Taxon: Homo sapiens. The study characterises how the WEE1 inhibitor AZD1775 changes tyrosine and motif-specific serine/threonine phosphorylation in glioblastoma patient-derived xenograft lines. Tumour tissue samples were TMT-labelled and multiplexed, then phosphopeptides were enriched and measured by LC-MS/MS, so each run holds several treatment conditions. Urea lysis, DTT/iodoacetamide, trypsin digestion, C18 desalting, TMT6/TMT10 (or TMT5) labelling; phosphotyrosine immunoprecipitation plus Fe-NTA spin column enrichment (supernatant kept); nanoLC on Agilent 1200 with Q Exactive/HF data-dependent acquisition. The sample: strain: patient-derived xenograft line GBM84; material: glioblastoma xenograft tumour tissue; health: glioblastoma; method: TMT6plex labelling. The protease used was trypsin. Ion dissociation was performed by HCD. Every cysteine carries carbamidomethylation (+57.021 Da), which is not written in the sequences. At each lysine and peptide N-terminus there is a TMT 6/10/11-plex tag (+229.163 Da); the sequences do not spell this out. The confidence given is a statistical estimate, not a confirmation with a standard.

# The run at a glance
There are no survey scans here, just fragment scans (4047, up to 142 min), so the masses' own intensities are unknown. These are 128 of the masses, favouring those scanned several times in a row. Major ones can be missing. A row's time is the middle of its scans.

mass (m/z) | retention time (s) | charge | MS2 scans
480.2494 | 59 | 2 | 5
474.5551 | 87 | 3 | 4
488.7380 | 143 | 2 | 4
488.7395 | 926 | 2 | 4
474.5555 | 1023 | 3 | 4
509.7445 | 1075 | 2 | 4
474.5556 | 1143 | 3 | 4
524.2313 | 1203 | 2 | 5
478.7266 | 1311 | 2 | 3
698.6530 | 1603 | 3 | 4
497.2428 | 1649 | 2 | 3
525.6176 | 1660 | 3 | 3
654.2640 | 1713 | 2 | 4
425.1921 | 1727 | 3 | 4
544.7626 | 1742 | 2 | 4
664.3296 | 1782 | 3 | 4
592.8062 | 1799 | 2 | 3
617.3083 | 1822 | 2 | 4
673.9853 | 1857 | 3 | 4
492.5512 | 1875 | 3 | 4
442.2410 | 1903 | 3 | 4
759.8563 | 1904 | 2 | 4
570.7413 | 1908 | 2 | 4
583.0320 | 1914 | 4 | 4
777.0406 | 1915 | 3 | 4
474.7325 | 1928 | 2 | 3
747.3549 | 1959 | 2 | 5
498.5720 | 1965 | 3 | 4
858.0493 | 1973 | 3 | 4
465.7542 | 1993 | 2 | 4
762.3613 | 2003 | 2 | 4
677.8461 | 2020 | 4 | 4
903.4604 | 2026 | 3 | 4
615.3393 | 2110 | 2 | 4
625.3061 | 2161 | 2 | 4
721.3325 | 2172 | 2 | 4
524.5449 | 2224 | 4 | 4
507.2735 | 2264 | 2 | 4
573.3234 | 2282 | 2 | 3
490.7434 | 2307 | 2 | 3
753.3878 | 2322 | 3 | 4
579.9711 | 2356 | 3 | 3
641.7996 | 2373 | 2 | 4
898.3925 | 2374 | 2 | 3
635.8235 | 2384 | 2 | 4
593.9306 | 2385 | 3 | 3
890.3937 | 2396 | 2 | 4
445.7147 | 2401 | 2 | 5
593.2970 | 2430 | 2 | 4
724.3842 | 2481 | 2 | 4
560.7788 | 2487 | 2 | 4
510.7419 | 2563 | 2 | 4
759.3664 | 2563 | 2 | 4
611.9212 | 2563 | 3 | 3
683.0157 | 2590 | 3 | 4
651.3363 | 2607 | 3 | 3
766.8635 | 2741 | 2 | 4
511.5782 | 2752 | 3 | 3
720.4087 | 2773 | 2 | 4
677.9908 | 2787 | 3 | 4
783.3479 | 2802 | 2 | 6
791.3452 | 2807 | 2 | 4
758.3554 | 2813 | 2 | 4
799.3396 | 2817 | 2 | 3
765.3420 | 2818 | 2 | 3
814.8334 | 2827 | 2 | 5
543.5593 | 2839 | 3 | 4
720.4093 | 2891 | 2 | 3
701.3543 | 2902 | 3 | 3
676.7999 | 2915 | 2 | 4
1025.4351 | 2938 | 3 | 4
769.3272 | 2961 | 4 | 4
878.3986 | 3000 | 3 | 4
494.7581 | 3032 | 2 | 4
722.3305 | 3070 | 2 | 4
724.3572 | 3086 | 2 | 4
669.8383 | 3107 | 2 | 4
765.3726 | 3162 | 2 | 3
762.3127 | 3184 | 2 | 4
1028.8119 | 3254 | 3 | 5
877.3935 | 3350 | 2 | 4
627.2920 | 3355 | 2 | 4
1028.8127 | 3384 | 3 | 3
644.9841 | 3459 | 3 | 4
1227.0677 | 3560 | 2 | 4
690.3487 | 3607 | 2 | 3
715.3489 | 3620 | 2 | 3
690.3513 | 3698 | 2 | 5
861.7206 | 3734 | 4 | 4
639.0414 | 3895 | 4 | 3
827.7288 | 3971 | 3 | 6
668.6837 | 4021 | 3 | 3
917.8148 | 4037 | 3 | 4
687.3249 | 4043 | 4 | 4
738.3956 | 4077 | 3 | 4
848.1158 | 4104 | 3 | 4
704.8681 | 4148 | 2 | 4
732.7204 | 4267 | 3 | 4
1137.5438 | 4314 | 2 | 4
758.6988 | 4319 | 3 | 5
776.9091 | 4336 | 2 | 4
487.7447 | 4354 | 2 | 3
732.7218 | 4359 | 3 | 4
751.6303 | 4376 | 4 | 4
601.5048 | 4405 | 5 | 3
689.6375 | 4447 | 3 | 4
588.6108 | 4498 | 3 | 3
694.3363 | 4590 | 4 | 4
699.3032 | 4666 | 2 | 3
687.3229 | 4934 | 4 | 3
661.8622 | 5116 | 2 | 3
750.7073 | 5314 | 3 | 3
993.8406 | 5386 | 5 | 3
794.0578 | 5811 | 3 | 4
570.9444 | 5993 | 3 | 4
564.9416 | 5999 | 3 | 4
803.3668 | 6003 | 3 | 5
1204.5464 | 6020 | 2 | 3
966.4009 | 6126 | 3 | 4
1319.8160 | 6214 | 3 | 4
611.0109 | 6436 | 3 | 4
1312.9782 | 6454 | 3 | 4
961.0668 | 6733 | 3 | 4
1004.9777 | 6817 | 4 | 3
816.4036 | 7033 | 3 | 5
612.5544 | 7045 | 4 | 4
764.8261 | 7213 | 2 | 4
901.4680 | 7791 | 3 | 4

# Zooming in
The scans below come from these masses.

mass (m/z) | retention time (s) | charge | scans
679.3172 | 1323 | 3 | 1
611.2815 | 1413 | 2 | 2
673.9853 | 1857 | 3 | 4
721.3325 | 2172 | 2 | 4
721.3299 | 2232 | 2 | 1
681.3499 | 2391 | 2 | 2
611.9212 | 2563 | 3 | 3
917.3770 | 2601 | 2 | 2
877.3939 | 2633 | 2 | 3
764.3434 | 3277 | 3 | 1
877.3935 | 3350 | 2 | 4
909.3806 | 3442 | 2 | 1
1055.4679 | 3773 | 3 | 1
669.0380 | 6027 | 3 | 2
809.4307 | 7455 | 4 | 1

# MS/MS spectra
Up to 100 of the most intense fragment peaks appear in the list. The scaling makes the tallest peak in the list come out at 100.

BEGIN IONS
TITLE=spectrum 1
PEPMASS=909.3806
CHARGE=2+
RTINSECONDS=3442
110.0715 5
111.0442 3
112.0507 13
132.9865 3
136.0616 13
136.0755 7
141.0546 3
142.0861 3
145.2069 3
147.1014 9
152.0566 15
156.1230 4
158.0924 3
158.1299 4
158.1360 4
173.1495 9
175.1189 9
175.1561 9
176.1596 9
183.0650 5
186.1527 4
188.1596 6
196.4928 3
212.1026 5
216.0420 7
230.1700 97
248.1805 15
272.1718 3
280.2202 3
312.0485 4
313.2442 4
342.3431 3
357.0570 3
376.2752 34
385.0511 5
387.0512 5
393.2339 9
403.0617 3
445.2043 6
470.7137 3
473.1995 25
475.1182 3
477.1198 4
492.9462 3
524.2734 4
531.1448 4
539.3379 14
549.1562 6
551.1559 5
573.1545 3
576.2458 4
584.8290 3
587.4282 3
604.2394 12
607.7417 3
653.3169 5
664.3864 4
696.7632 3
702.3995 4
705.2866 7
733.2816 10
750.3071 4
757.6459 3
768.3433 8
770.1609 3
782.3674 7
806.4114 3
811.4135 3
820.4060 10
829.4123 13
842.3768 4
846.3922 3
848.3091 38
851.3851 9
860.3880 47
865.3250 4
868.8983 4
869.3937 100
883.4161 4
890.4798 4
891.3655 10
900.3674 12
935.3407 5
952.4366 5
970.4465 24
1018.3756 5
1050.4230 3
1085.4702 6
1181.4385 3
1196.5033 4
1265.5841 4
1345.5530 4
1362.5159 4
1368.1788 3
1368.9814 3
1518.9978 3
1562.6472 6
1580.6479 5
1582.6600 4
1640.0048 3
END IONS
Possible peptides:
* Y(ph)MEDSTY(ph)YK (good)
What each peak is: 376.2752 [y1], 539.3379 [y2], 782.3674 [y3], 883.4161 [y4], 970.4465 [y5], 1085.4702 [y6], 1345.5530 [y8], 473.1995 [b1], 604.2394 [b2], 733.2816 [b3], 848.3091 [b4], 935.3407 [b5], 952.4366 [y5-H2O], 1196.5033 [y7-H2O], 1018.3756 [b6-H2O], 445.2043 [a1], 576.2458 [a2], 705.2866 [a3], 860.3880 [parent-H3PO4^2+], 900.3674 [parent-H2O^2+], 136.0755 [imm. Y], 216.0420 [imm. Y(ph)], 230.1700 [whole tag]

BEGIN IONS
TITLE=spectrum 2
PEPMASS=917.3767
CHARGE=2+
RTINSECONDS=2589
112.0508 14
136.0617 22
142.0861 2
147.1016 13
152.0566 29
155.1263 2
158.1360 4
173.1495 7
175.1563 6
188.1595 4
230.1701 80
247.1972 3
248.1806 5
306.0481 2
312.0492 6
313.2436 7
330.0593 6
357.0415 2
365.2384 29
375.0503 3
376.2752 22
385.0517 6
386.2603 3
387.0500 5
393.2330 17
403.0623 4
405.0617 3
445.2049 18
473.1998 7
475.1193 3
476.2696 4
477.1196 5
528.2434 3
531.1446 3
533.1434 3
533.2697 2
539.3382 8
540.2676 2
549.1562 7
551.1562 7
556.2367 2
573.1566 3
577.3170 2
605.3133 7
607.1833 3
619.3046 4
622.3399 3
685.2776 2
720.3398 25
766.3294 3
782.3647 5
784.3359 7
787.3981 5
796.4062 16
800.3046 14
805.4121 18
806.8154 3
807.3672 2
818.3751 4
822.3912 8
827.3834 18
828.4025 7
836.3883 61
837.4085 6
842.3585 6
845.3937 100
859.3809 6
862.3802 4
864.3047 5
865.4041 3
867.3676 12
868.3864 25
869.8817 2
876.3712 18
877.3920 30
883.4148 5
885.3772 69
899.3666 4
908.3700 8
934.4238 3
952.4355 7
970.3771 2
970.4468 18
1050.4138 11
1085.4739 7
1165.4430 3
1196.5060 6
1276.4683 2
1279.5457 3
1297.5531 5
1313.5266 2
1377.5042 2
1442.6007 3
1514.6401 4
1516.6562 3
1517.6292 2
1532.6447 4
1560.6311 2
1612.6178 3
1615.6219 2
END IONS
Possible peptides:
* YM(ox)EDS(ph)TYY(ph)K (tentative)
* YM(ox)EDS(ph)TY(ph)YK (tentative)
The fragments leave the site open.
What each peak is for the leading candidate: 376.2752 [y1], 619.3046 [y2], 782.3647 [y3], 883.4148 [y4], 1050.4138 [y5], 1165.4430 [y6], 393.2330 [b1], 540.2676 [b2], 784.3359 [b4], 865.4041 [y4-H2O], 952.4355 [y5-H3PO4], 1196.5060 [y7-H3PO4], 1276.4683 [y7-H2O], 476.2696 [b2-CH4SO], 605.3133 [b3-CH4SO], 720.3398 [b4-CH4SO], 766.3294 [b4-H2O], 365.2384 [a1], 868.3864 [parent-H3PO4^2+], 885.3772 [parent-CH4SO^2+], 908.3700 [parent-H2O^2+], 230.1701 [whole tag]

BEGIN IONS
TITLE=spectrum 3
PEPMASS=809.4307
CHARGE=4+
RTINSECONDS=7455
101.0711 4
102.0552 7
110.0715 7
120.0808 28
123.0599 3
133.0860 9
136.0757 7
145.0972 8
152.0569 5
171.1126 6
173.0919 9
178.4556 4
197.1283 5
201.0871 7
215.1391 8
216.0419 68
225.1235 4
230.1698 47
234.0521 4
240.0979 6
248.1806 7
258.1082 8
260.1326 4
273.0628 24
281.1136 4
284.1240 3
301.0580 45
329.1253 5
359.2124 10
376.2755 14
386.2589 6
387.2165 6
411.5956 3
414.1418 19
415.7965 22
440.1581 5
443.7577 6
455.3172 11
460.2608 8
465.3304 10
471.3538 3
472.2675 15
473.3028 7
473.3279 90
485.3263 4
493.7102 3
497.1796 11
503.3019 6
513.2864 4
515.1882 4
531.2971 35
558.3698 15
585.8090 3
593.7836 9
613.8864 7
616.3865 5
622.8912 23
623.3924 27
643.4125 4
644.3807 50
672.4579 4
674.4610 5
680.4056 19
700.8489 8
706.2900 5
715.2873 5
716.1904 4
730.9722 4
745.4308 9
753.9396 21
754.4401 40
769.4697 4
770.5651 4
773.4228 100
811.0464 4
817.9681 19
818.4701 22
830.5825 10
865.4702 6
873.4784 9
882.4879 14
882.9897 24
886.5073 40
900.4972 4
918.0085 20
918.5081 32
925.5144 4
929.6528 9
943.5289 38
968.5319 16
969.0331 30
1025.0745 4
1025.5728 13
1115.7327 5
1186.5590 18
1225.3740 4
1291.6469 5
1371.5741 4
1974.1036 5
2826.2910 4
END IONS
Possible peptides:
* ETAIELGY(ph)LTAEQFDEWVKPK (firm)
What each peak is: 376.2755 [y1], 473.3279 [y2], 830.5825 [y3], 415.7965 [y3^2+], 929.6528 [y4], 465.3304 [y4^2+], 1115.7327 [y5], 558.3698 [y5^2+], 622.8912 [y6^2+], 680.4056 [y7^2+], 753.9396 [y8^2+], 817.9681 [y9^2+], 882.4879 [y10^2+], 918.0085 [y11^2+], 968.5319 [y12^2+], 1025.0745 [y13^2+], 359.2124 [b1], 460.2608 [b2], 531.2971 [b3], 644.3807 [b4], 773.4228 [b5], 886.5073 [b6], 943.5289 [b7], 1186.5590 [b8], 455.3172 [y2-H2O], 613.8864 [y6-H2O^2+], 745.4308 [y8-NH3^2+], 873.4784 [y10-H2O^2+], 513.2864 [b3-H2O], 925.5144 [b7-H2O], 503.3019 [a3], 616.3865 [a4], 145.0972 [internal-TA-CO], 171.1126 [internal-LG], 173.0919 [internal-TA], 197.1283 [internal-LT-H2O], 201.0871 [internal-AE], 215.1391 [internal-LT], 240.0979 [internal-EQ-H2O], 258.1082 [internal-EQ], 273.0628 [internal-GY(ph)-CO], 301.0580 [internal-GY(ph)], 414.1418 [internal-LGY(ph)], 515.1882 [internal-GY(ph)LT], 643.4125 [internal-WVK], 101.0711 [imm. Q], 102.0552 [imm. E], 120.0808 [imm. F], 136.0757 [imm. Y], 216.0419 [imm. Y(ph)], 230.1698 [whole tag], 623.3924 [y6^2+ 13C], 818.4701 [y9^2+ 13C], 882.9897 [y10^2+ 13C], 918.5081 [y11^2+ 13C], 969.0331 [y12^2+ 13C]

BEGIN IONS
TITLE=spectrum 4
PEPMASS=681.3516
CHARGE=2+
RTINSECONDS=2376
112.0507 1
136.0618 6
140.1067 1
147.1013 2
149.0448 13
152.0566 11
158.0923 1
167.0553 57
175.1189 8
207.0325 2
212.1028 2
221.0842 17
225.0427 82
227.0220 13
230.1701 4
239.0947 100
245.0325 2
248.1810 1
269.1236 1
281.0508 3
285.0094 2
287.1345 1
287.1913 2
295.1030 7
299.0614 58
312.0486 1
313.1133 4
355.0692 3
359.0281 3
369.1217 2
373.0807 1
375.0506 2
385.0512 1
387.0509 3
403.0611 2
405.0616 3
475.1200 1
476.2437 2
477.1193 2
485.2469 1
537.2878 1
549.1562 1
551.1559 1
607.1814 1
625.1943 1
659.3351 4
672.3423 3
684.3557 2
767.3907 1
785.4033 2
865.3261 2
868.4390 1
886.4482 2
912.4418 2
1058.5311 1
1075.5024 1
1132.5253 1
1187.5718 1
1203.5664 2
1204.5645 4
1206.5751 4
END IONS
Possible peptides:
* GYSFTTTAER (good)
What each peak is: 175.1189 [y1], 476.2437 [y4], 912.4418 [y8], 1075.5024 [y9], 287.1913 [b1], 537.2878 [b3], 684.3557 [b4], 785.4033 [b5], 886.4482 [b6], 1058.5311 [b8], 1187.5718 [b9], 158.0923 [y1-NH3], 287.1345 [y2-NH3], 767.3907 [b5-H2O], 868.4390 [b6-H2O], 672.3423 [parent-H2O^2+], 230.1701 [whole tag]

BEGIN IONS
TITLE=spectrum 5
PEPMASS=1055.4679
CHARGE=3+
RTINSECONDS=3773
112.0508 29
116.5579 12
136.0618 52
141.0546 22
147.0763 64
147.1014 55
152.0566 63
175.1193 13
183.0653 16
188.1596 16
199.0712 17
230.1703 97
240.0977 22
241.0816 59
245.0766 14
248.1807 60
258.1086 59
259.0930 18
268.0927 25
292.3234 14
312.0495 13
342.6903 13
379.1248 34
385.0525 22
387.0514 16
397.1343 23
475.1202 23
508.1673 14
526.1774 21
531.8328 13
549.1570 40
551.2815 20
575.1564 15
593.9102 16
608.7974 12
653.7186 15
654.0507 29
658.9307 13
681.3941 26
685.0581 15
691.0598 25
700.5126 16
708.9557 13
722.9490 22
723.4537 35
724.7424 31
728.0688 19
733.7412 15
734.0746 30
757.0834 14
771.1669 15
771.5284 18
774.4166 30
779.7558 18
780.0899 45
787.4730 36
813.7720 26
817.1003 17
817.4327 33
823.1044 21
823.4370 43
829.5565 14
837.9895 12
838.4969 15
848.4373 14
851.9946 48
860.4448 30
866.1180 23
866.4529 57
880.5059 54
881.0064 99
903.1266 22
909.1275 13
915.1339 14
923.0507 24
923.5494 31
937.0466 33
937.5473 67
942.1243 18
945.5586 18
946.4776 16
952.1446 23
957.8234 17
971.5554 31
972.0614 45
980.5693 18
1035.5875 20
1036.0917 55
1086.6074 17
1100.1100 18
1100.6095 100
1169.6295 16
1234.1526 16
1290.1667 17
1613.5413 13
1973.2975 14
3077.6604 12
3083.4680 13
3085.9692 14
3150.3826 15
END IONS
Possible peptides:
* KLEKEEEEGIS(ph)QES(ph)S(ph)EEEQ (good)
What each peak is: 147.0763 [y1], 700.5126 [b2], 829.5565 [b3], 593.9102 [b4^2+], 722.9490 [b6^2+], 787.4730 [b7^2+], 851.9946 [b8^2+], 880.5059 [b9^2+], 937.0466 [b10^2+], 258.1086 [y2-H2O], 259.0930 [y2-NH3], 971.5554 [b11-H3PO4^2+], 1035.5875 [b12-H3PO4^2+], 1100.1100 [b13-H3PO4^2+], 230.1703 [whole tag], 723.4537 [b6^2+ 13C], 881.0064 [b9^2+ 13C], 937.5473 [b10^2+ 13C], 972.0614 [b11-H3PO4^2+ 13C]

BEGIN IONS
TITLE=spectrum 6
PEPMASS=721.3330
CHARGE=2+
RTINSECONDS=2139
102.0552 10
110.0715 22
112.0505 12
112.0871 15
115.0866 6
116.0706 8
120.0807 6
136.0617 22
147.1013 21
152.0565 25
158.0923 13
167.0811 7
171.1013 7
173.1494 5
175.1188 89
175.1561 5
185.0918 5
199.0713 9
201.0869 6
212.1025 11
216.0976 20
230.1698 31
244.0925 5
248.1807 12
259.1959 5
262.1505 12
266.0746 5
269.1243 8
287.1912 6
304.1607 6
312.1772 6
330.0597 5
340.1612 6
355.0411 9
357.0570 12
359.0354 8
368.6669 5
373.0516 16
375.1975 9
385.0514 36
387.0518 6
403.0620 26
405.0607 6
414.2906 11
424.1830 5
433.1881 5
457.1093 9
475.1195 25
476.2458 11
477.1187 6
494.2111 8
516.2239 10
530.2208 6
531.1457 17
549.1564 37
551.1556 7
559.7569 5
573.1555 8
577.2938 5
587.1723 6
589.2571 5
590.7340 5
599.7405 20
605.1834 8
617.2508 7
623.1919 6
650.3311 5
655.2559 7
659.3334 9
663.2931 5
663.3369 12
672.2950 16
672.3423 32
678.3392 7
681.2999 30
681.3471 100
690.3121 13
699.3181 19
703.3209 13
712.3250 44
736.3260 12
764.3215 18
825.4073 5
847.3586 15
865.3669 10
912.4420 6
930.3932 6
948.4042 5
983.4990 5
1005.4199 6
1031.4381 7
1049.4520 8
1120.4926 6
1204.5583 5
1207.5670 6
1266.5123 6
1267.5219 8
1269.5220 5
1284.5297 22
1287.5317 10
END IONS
Relative to scan 4, the neutral mass is about 79.96 Da heavier. Recurring here: that scan's b1, y1, y4 and y8. Moved by the same mass: scan 4's b3 to 617.2508, b4 to 764.3215, b5 to 865.3669.
Possible peptides:
* GY(ph)SFTTTAER (firm)
What each peak is: 175.1188 [y1], 304.1607 [y2], 375.1975 [y3], 476.2458 [y4], 577.2938 [y5], 678.3392 [y6], 825.4073 [y7], 912.4420 [y8], 287.1912 [b1], 530.2208 [b2], 617.2508 [b3], 764.3215 [b4], 865.3669 [b5], 158.0923 [y1-NH3], 847.3586 [b5-H2O], 948.4042 [b6-H2O], 1049.4520 [b7-H2O], 1120.4926 [b8-H2O], 259.1959 [a1], 589.2571 [a3], 736.3260 [a4], 672.3423 [parent-H3PO4^2+], 712.3250 [parent-H2O^2+], 102.0552 [imm. E], 112.0871 [imm. R-NH3], 120.0807 [imm. F], 230.1698 [whole tag]

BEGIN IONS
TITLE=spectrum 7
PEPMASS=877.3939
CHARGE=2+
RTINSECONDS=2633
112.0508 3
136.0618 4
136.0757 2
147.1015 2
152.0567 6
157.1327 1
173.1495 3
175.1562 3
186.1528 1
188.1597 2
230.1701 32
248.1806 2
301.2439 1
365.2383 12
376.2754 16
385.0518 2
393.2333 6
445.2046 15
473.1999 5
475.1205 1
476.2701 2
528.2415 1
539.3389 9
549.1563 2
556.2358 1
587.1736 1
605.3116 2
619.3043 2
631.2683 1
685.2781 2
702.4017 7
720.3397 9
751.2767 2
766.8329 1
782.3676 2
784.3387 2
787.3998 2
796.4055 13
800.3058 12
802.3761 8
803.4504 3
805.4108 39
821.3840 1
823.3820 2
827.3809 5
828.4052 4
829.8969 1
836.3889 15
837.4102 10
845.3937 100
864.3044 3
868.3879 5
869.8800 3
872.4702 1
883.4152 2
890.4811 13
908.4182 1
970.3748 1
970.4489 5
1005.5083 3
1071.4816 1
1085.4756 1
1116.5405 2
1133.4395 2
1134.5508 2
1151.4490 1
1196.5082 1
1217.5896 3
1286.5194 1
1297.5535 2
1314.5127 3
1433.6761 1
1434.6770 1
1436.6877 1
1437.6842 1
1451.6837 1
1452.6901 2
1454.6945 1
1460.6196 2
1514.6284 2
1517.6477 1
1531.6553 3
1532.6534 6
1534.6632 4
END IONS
Relative to scan 1, this peptide measures about 63.97 Da lighter. Shared peaks include scan 1's b1, y1 and y2.
Possible peptides:
* Y(ph)M(ox)EDSTYYK (fair)
* YM(ox)EDS(ph)TYYK (speculative)
* YM(ox)EDST(ph)YYK (speculative)
The fragments leave the site open.
What each peak is for the leading candidate: 376.2754 [y1], 539.3389 [y2], 702.4017 [y3], 803.4504 [y4], 890.4811 [y5], 1005.5083 [y6], 1134.5508 [y7], 473.1999 [b1], 864.3044 [b4], 872.4702 [y5-H2O], 1116.5405 [y7-H2O], 1217.5896 [y8-CH4SO], 556.2358 [b2-CH4SO], 685.2781 [b3-CH4SO], 800.3058 [b4-CH4SO], 1151.4490 [b7-CH4SO], 1314.5127 [b8-CH4SO], 445.2046 [a1], 828.4052 [parent-H3PO4^2+], 845.3937 [parent-CH4SO^2+], 868.3879 [parent-H2O^2+], 136.0757 [imm. Y], 230.1701 [whole tag]

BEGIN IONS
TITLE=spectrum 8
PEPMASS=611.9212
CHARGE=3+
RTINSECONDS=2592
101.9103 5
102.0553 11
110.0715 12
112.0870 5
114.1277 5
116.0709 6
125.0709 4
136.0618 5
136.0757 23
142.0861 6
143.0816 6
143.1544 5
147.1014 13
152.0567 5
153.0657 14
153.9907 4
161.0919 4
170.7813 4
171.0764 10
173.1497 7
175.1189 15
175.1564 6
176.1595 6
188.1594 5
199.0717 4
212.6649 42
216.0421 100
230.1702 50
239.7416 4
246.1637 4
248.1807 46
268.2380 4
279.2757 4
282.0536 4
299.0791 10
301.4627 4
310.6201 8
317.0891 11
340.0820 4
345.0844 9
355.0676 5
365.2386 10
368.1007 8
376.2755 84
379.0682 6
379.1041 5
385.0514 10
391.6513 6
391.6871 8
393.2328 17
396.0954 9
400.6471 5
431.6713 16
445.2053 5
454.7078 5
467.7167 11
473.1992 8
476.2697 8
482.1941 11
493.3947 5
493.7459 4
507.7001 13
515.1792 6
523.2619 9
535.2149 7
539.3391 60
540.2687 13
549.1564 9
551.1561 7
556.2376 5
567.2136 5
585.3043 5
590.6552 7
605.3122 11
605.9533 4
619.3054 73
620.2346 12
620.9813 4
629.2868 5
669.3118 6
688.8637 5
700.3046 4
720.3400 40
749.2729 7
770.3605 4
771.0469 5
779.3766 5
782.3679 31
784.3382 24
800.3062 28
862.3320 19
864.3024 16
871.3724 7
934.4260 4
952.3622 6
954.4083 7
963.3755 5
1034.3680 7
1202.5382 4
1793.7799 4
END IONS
Possible peptides:
* YM(ox)EDSTY(ph)Y(ph)K (good)
What each peak is: 376.2755 [y1], 619.3054 [y2], 862.3320 [y3], 431.6713 [y3^2+], 963.3755 [y4], 482.1941 [y4^2+], 393.2328 [b1], 540.2687 [b2], 669.3118 [b3], 784.3382 [b4], 871.3724 [b5], 476.2697 [b2-CH4SO], 605.3122 [b3-CH4SO], 720.3400 [b4-CH4SO], 954.4083 [b6-H2O], 365.2386 [a1], 102.0553 [imm. E], 136.0757 [imm. Y], 216.0421 [imm. Y(ph)], 230.1702 [whole tag]

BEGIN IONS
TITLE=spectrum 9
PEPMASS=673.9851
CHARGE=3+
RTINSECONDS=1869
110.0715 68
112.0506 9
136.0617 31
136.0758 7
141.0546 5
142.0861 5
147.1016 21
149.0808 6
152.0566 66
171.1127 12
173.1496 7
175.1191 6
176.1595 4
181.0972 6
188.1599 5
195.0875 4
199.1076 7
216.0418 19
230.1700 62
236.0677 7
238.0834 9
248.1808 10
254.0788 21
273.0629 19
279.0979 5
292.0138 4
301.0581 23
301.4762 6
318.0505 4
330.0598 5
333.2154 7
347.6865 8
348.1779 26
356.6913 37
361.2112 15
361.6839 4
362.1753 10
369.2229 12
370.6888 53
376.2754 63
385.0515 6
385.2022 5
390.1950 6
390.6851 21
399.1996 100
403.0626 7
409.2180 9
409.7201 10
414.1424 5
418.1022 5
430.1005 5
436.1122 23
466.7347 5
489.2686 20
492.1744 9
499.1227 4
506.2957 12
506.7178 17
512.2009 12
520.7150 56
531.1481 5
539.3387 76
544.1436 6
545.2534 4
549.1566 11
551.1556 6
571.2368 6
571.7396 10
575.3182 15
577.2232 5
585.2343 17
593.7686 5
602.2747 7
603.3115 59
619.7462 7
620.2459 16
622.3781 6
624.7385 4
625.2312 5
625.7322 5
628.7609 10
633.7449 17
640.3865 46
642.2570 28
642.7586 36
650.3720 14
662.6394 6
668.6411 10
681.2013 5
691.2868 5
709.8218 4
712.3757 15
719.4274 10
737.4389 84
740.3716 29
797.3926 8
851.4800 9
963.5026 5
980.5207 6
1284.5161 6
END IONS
Possible peptides:
* MQNHGY(ph)ENPTYK (firm)
What each peak is: 376.2754 [y1], 539.3387 [y2], 640.3865 [y3], 737.4389 [y4], 369.2229 [y4^2+], 851.4800 [y5], 980.5207 [y6], 361.2112 [b1], 489.2686 [b2], 603.3115 [b3], 740.3716 [b4], 370.6888 [b4^2+], 797.3926 [b5], 399.1996 [b5^2+], 520.7150 [b6^2+], 585.2343 [b7^2+], 642.2570 [b8^2+], 622.3781 [y3-H2O], 719.4274 [y4-H2O], 963.5026 [y6-NH3], 361.6839 [b4-H2O^2+], 362.1753 [b4-NH3^2+], 390.1950 [b5-H2O^2+], 390.6851 [b5-NH3^2+], 512.2009 [b6-NH3^2+], 633.7449 [b8-NH3^2+], 333.2154 [a1], 575.3182 [a3], 712.3757 [a4], 171.1127 [internal-PT-CO], 181.0972 [internal-PT-H2O], 195.0875 [internal-HG], 199.1076 [internal-PT], 273.0629 [internal-GY(ph)-CO], 301.0581 [internal-GY(ph)], 430.1005 [internal-GY(ph)E], 544.1436 [internal-GY(ph)EN], 110.0715 [imm. H], 136.0758 [imm. Y], 216.0418 [imm. Y(ph)], 230.1700 [whole tag], 642.7586 [b8^2+ 13C]

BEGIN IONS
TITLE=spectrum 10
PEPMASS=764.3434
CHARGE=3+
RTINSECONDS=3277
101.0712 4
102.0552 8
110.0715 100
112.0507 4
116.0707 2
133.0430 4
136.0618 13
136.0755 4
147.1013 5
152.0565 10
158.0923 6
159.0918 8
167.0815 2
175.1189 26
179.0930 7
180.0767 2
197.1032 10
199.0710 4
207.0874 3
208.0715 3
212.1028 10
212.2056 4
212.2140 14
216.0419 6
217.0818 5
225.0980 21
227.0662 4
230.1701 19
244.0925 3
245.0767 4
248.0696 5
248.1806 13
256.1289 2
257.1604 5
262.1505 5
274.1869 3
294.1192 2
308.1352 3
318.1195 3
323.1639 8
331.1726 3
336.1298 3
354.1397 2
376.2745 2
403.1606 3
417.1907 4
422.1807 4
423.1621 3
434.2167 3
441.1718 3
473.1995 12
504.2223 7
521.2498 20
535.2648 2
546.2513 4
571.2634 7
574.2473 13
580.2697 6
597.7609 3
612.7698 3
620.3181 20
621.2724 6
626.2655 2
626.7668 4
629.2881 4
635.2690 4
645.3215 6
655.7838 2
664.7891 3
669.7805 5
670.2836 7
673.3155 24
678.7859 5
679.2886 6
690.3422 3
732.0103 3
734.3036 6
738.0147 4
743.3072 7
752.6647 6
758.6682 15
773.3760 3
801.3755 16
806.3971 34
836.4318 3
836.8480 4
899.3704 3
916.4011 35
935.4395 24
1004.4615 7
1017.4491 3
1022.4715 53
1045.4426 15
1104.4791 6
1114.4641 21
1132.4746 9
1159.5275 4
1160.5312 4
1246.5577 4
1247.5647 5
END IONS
Possible peptides:
* Y(ph)TVQDESHSEWVSCVR (firm)
What each peak is: 175.1189 [y1], 274.1869 [y2], 434.2167 [y3], 521.2498 [y4], 620.3181 [y5], 806.3971 [y6], 935.4395 [y7], 1022.4715 [y8], 1159.5275 [y9], 580.2697 [y9^2+], 1246.5577 [y10], 473.1995 [b1], 574.2473 [b2], 673.3155 [b3], 801.3755 [b4], 916.4011 [b5], 1045.4426 [b6], 1132.4746 [b7], 635.2690 [b8^2+], 678.7859 [b9^2+], 743.3072 [b10^2+], 158.0923 [y1-NH3], 257.1604 [y2-NH3], 417.1907 [y3-NH3], 504.2223 [y4-NH3], 1004.4615 [y8-H2O], 571.2634 [y9-H2O^2+], 899.3704 [b5-NH3], 1114.4641 [b7-H2O], 626.2655 [b8-H2O^2+], 669.7805 [b9-H2O^2+], 734.3036 [b10-H2O^2+], 546.2513 [a2], 645.3215 [a3], 773.3760 [a4], 1017.4491 [a6], 1104.4791 [a7], 758.6682 [parent-NH3^3+], 197.1032 [internal-SH-CO], 199.0710 [internal-ES-H2O], 207.0874 [internal-SH-H2O], 217.0818 [internal-ES], 225.0980 [internal-SH], 227.0662 [internal-DE-H2O], 244.0925 [internal-QD], 245.0767 [internal-DE], 248.0696 [internal-SC], 336.1298 [internal-ESH-H2O], 354.1397 [internal-ESH], 403.1606 [internal-SEW], 441.1718 [internal-ESHS], 101.0712 [imm. Q], 102.0552 [imm. E], 110.0715 [imm. H], 133.0430 [imm. C(cam)], 136.0755 [imm. Y], 159.0918 [imm. W], 216.0419 [imm. Y(ph)], 230.1701 [whole tag], 670.2836 [b9-H2O^2+ 13C], 679.2886 [b9^2+ 13C], 1160.5312 [y9 13C], 1247.5647 [y10 13C]

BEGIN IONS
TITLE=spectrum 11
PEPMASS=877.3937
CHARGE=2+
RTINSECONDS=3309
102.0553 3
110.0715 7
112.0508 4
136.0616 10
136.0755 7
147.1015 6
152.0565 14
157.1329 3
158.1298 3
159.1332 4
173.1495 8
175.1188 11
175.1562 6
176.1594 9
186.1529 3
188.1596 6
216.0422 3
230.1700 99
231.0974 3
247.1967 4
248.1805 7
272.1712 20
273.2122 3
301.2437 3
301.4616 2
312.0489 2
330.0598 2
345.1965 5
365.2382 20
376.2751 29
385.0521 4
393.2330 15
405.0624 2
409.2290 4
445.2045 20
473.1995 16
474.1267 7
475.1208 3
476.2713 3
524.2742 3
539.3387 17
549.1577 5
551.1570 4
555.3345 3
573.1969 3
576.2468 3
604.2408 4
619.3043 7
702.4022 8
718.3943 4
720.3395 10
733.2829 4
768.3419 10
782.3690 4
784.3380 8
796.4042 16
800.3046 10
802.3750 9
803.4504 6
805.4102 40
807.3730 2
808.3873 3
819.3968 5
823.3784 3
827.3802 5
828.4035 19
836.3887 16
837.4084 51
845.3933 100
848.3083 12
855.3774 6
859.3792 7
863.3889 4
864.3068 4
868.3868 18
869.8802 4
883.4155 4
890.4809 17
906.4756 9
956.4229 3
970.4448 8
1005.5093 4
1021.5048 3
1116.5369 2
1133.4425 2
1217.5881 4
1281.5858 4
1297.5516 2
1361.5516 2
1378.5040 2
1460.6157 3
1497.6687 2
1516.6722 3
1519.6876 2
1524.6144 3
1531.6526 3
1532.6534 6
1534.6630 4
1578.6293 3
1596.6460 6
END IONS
Against scan 1, the neutral mass is about 63.97 Da lighter. Recurring here: scan 1's b1, y1 and y2. Shifted by that mass: scan 1's y8 to 1281.5858.
Possible peptides:
* Y(ph)M(ox)EDSTYYK (fair)
* YM(ox)EDS(ph)TYYK (speculative)
* YM(ox)EDSTY(ph)YK (speculative)
The fragments leave the site open.
What each peak is for the leading candidate: 376.2751 [y1], 539.3387 [y2], 702.4022 [y3], 803.4504 [y4], 890.4809 [y5], 1005.5093 [y6], 1281.5858 [y8], 473.1995 [b1], 864.3068 [b4], 1378.5040 [b8], 1116.5369 [y7-H2O], 1217.5881 [y8-CH4SO], 800.3046 [b4-CH4SO], 445.2045 [a1], 828.4035 [parent-H3PO4^2+], 845.3933 [parent-CH4SO^2+], 868.3868 [parent-H2O^2+], 102.0553 [imm. E], 136.0755 [imm. Y], 216.0422 [imm. Y(ph)], 230.1700 [whole tag]

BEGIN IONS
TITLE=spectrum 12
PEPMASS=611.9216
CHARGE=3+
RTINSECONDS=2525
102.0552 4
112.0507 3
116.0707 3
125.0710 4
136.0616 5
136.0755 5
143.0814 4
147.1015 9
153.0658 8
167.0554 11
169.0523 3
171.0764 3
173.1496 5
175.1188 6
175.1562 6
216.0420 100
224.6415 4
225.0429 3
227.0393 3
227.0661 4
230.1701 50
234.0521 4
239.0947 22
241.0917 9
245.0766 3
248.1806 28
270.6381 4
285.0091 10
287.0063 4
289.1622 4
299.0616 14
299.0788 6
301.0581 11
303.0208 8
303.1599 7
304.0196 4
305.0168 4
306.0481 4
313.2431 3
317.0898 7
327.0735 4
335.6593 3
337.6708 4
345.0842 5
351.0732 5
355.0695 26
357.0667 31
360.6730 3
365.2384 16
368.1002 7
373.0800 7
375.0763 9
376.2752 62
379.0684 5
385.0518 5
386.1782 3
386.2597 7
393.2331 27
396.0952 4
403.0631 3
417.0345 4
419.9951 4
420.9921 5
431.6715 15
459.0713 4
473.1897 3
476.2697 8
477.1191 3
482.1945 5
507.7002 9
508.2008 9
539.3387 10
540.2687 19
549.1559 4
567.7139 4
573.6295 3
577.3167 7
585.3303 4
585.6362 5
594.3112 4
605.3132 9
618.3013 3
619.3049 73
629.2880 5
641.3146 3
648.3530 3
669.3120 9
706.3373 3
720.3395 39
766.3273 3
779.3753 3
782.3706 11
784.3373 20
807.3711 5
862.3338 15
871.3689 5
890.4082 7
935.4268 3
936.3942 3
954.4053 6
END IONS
Same precursor as scan 8. Shared peaks include that scan's b3, b4, b5, y1, y2, y3, y3^2+ and y4^2+.
Possible peptides:
* YM(ox)EDSTY(ph)Y(ph)K (firm)
What each peak is: 376.2752 [y1], 619.3049 [y2], 862.3338 [y3], 431.6715 [y3^2+], 482.1945 [y4^2+], 393.2331 [b1], 540.2687 [b2], 669.3120 [b3], 784.3373 [b4], 871.3689 [b5], 473.1897 [y4-H2O^2+], 476.2697 [b2-CH4SO], 605.3132 [b3-CH4SO], 720.3395 [b4-CH4SO], 766.3273 [b4-H2O], 807.3711 [b5-CH4SO], 954.4053 [b6-H2O], 365.2384 [a1], 641.3146 [a3], 102.0552 [imm. E], 136.0755 [imm. Y], 216.0420 [imm. Y(ph)], 230.1701 [whole tag]

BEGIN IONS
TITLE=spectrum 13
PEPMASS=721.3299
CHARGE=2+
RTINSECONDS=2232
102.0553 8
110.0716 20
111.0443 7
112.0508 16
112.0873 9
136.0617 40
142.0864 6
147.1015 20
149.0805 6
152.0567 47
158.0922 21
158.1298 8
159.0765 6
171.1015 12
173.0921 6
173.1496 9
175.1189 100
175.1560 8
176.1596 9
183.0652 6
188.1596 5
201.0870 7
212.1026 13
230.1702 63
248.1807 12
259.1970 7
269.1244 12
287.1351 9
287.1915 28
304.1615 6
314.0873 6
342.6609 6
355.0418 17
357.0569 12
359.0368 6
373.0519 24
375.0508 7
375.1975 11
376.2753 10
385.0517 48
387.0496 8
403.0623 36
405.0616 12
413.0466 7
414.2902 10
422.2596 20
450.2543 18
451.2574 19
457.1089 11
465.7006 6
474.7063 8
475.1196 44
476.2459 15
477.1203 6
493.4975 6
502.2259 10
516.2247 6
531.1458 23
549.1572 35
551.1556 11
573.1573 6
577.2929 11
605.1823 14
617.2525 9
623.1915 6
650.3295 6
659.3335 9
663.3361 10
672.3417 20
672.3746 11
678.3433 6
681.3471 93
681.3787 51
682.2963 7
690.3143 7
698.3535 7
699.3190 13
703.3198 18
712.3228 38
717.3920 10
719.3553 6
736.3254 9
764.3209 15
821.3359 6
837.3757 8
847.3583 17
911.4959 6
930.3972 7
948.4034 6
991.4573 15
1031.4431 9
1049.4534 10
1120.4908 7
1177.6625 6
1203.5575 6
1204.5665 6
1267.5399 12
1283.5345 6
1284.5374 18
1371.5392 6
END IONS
Same precursor as scan 6, but 2 min later. The peaks in common include scan 6's b3, b4, y1, y2, y3, y4, y5 and y6.
Possible peptides:
* GY(ph)SFTTTAER (firm)
What each peak is: 175.1189 [y1], 304.1615 [y2], 375.1975 [y3], 476.2459 [y4], 577.2929 [y5], 678.3433 [y6], 287.1915 [b1], 617.2525 [b3], 764.3209 [b4], 1267.5399 [b9], 158.0922 [y1-NH3], 287.1351 [y2-NH3], 847.3583 [b5-H2O], 948.4034 [b6-H2O], 1049.4534 [b7-H2O], 1120.4908 [b8-H2O], 259.1970 [a1], 502.2259 [a2], 736.3254 [a4], 672.3417 [parent-H3PO4^2+], 712.3228 [parent-H2O^2+], 102.0553 [imm. E], 112.0873 [imm. R-NH3], 230.1702 [whole tag]

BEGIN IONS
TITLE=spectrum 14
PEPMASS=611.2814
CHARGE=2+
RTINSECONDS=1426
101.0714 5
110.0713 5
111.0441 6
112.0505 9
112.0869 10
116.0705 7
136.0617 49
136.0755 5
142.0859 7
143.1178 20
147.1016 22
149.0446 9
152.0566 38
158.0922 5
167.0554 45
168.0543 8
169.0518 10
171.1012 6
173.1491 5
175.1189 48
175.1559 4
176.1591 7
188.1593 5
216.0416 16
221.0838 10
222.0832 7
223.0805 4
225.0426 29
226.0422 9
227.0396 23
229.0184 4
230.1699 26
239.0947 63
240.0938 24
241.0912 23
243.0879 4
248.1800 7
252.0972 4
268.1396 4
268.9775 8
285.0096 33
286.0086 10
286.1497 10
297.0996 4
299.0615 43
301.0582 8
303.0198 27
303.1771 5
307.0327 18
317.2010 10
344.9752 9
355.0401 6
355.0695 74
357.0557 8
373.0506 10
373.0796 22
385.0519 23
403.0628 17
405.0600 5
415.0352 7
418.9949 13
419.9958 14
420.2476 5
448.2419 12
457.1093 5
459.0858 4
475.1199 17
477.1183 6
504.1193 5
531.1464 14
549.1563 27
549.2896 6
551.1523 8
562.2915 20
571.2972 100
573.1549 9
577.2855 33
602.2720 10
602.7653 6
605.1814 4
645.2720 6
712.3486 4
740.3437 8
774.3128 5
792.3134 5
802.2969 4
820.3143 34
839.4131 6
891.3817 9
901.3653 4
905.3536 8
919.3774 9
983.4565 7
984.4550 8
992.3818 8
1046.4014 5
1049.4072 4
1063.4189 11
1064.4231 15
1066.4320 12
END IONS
Possible peptides:
* SMEY(ph)VQR (firm)
What each peak is: 175.1189 [y1], 303.1771 [y2], 645.2720 [y4], 774.3128 [y5], 905.3536 [y6], 317.2010 [b1], 448.2419 [b2], 577.2855 [b3], 820.3143 [b4], 919.3774 [b5], 158.0922 [y1-NH3], 286.1497 [y2-NH3], 802.2969 [b4-H2O], 901.3653 [b5-H2O], 420.2476 [a2], 549.2896 [a3], 792.3134 [a4], 891.3817 [a5], 562.2915 [parent-H3PO4^2+], 602.2720 [parent-H2O^2+], 602.7653 [parent-NH3^2+], 101.0714 [imm. Q], 112.0869 [imm. R-NH3], 136.0755 [imm. Y], 216.0416 [imm. Y(ph)], 230.1699 [whole tag]

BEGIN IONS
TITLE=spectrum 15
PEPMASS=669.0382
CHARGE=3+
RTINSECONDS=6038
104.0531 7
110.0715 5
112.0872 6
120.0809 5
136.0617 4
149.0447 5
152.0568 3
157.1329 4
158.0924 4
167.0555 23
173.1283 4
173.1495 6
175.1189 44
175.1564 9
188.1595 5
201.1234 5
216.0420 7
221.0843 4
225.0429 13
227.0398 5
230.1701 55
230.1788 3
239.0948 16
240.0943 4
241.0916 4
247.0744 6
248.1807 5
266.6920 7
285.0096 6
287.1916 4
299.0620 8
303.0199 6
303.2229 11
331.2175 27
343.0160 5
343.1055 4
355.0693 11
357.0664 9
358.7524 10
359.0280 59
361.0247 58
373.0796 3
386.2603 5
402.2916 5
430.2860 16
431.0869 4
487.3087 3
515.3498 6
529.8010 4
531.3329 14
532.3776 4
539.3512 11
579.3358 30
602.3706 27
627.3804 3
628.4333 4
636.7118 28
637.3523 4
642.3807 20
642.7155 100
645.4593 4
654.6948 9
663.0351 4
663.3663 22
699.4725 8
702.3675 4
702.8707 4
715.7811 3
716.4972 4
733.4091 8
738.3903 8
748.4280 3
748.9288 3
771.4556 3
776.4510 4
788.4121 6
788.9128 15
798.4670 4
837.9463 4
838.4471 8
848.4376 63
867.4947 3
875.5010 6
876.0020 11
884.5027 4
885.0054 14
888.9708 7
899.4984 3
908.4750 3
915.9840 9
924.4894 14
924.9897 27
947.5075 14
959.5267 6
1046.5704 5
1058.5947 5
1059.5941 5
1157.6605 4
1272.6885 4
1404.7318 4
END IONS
Possible peptides:
* TVTAMDVVY(ph)ALKR (firm)
What each peak is: 175.1189 [y1], 532.3776 [y2], 266.6920 [y2^2+], 645.4593 [y3], 716.4972 [y4], 358.7524 [y4^2+], 959.5267 [y5], 1058.5947 [y6], 529.8010 [y6^2+], 1157.6605 [y7], 579.3358 [y7^2+], 1272.6885 [y8], 702.3675 [y9^2+], 788.4121 [y11^2+], 837.9463 [y12^2+], 331.2175 [b1], 430.2860 [b2], 531.3329 [b3], 602.3706 [b4], 733.4091 [b5], 848.4376 [b6], 947.5075 [b7], 1046.5704 [b8], 158.0924 [y1-NH3], 515.3498 [y2-NH3], 628.4333 [y3-NH3], 699.4725 [y4-NH3], 303.2229 [a1], 402.2916 [a2], 663.0351 [parent-H2O^3+], 663.3663 [parent-NH3^3+], 104.0531 [imm. M], 112.0872 [imm. R-NH3], 216.0420 [imm. Y(ph)], 230.1701 [whole tag], 702.8707 [y9^2+ 13C], 1059.5941 [y6 13C]

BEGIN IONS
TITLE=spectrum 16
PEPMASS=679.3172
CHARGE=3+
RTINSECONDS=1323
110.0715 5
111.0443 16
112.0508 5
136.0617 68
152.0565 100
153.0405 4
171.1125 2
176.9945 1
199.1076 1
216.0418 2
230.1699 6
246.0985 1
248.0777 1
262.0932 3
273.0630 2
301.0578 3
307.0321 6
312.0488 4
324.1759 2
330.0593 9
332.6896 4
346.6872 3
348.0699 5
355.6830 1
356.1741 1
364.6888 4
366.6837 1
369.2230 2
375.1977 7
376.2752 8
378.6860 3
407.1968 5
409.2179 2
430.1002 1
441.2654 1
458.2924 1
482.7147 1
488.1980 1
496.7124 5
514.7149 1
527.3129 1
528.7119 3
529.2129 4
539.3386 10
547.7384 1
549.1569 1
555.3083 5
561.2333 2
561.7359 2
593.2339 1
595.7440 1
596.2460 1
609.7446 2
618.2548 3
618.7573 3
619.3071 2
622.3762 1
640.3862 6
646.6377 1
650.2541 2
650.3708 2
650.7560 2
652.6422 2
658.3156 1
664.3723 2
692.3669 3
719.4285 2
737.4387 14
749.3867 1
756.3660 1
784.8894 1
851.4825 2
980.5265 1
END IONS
Against scan 9, the neutral mass is about 16.00 Da heavier. Recurring here: that scan's y1, y2, y3, y4, y4^2+, y5 and y6. Shifted by that mass, divided by the ion's charge: that scan's b3 to 619.3071, b4 to 756.3660, b4^2+ to 378.6860, b5^2+ to 407.1968, b6^2+ to 528.7119.
Possible peptides:
* M(ox)QNHGY(ph)ENPTYK (firm)
What each peak is: 376.2752 [y1], 539.3386 [y2], 640.3862 [y3], 737.4387 [y4], 369.2230 [y4^2+], 851.4825 [y5], 980.5265 [y6], 619.3071 [b3], 756.3660 [b4], 378.6860 [b4^2+], 407.1968 [b5^2+], 528.7119 [b6^2+], 593.2339 [b7^2+], 650.2541 [b8^2+], 622.3762 [y3-H2O], 719.4285 [y4-H2O], 441.2654 [b2-CH4SO], 555.3083 [b3-CH4SO], 692.3669 [b4-CH4SO], 749.3867 [b5-CH4SO], 110.0715 [imm. H], 216.0418 [imm. Y(ph)], 230.1699 [whole tag], 529.2129 [b6^2+ 13C], 650.7560 [b8^2+ 13C]

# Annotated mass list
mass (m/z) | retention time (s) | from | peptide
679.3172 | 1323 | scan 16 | M(ox)QNHGY(ph)ENPTYK
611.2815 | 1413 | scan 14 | SMEY(ph)VQR
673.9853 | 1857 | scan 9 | MQNHGY(ph)ENPTYK
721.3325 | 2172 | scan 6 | GY(ph)SFTTTAER
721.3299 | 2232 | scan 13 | GY(ph)SFTTTAER
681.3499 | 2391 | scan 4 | GYSFTTTAER
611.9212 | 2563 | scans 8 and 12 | YM(ox)EDSTY(ph)Y(ph)K
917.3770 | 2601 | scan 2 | YM(ox)EDS(ph)TYY(ph)K (site uncertain)
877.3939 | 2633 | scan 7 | Y(ph)M(ox)EDSTYYK (site uncertain)
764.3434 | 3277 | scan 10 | Y(ph)TVQDESHSEWVSCVR
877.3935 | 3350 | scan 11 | Y(ph)M(ox)EDSTYYK (site uncertain)
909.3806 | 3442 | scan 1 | Y(ph)MEDSTY(ph)YK
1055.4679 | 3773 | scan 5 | KLEKEEEEGIS(ph)QES(ph)S(ph)EEEQ
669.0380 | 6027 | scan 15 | TVTAMDVVY(ph)ALKR
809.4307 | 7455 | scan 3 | ETAIELGY(ph)LTAEQFDEWVKPK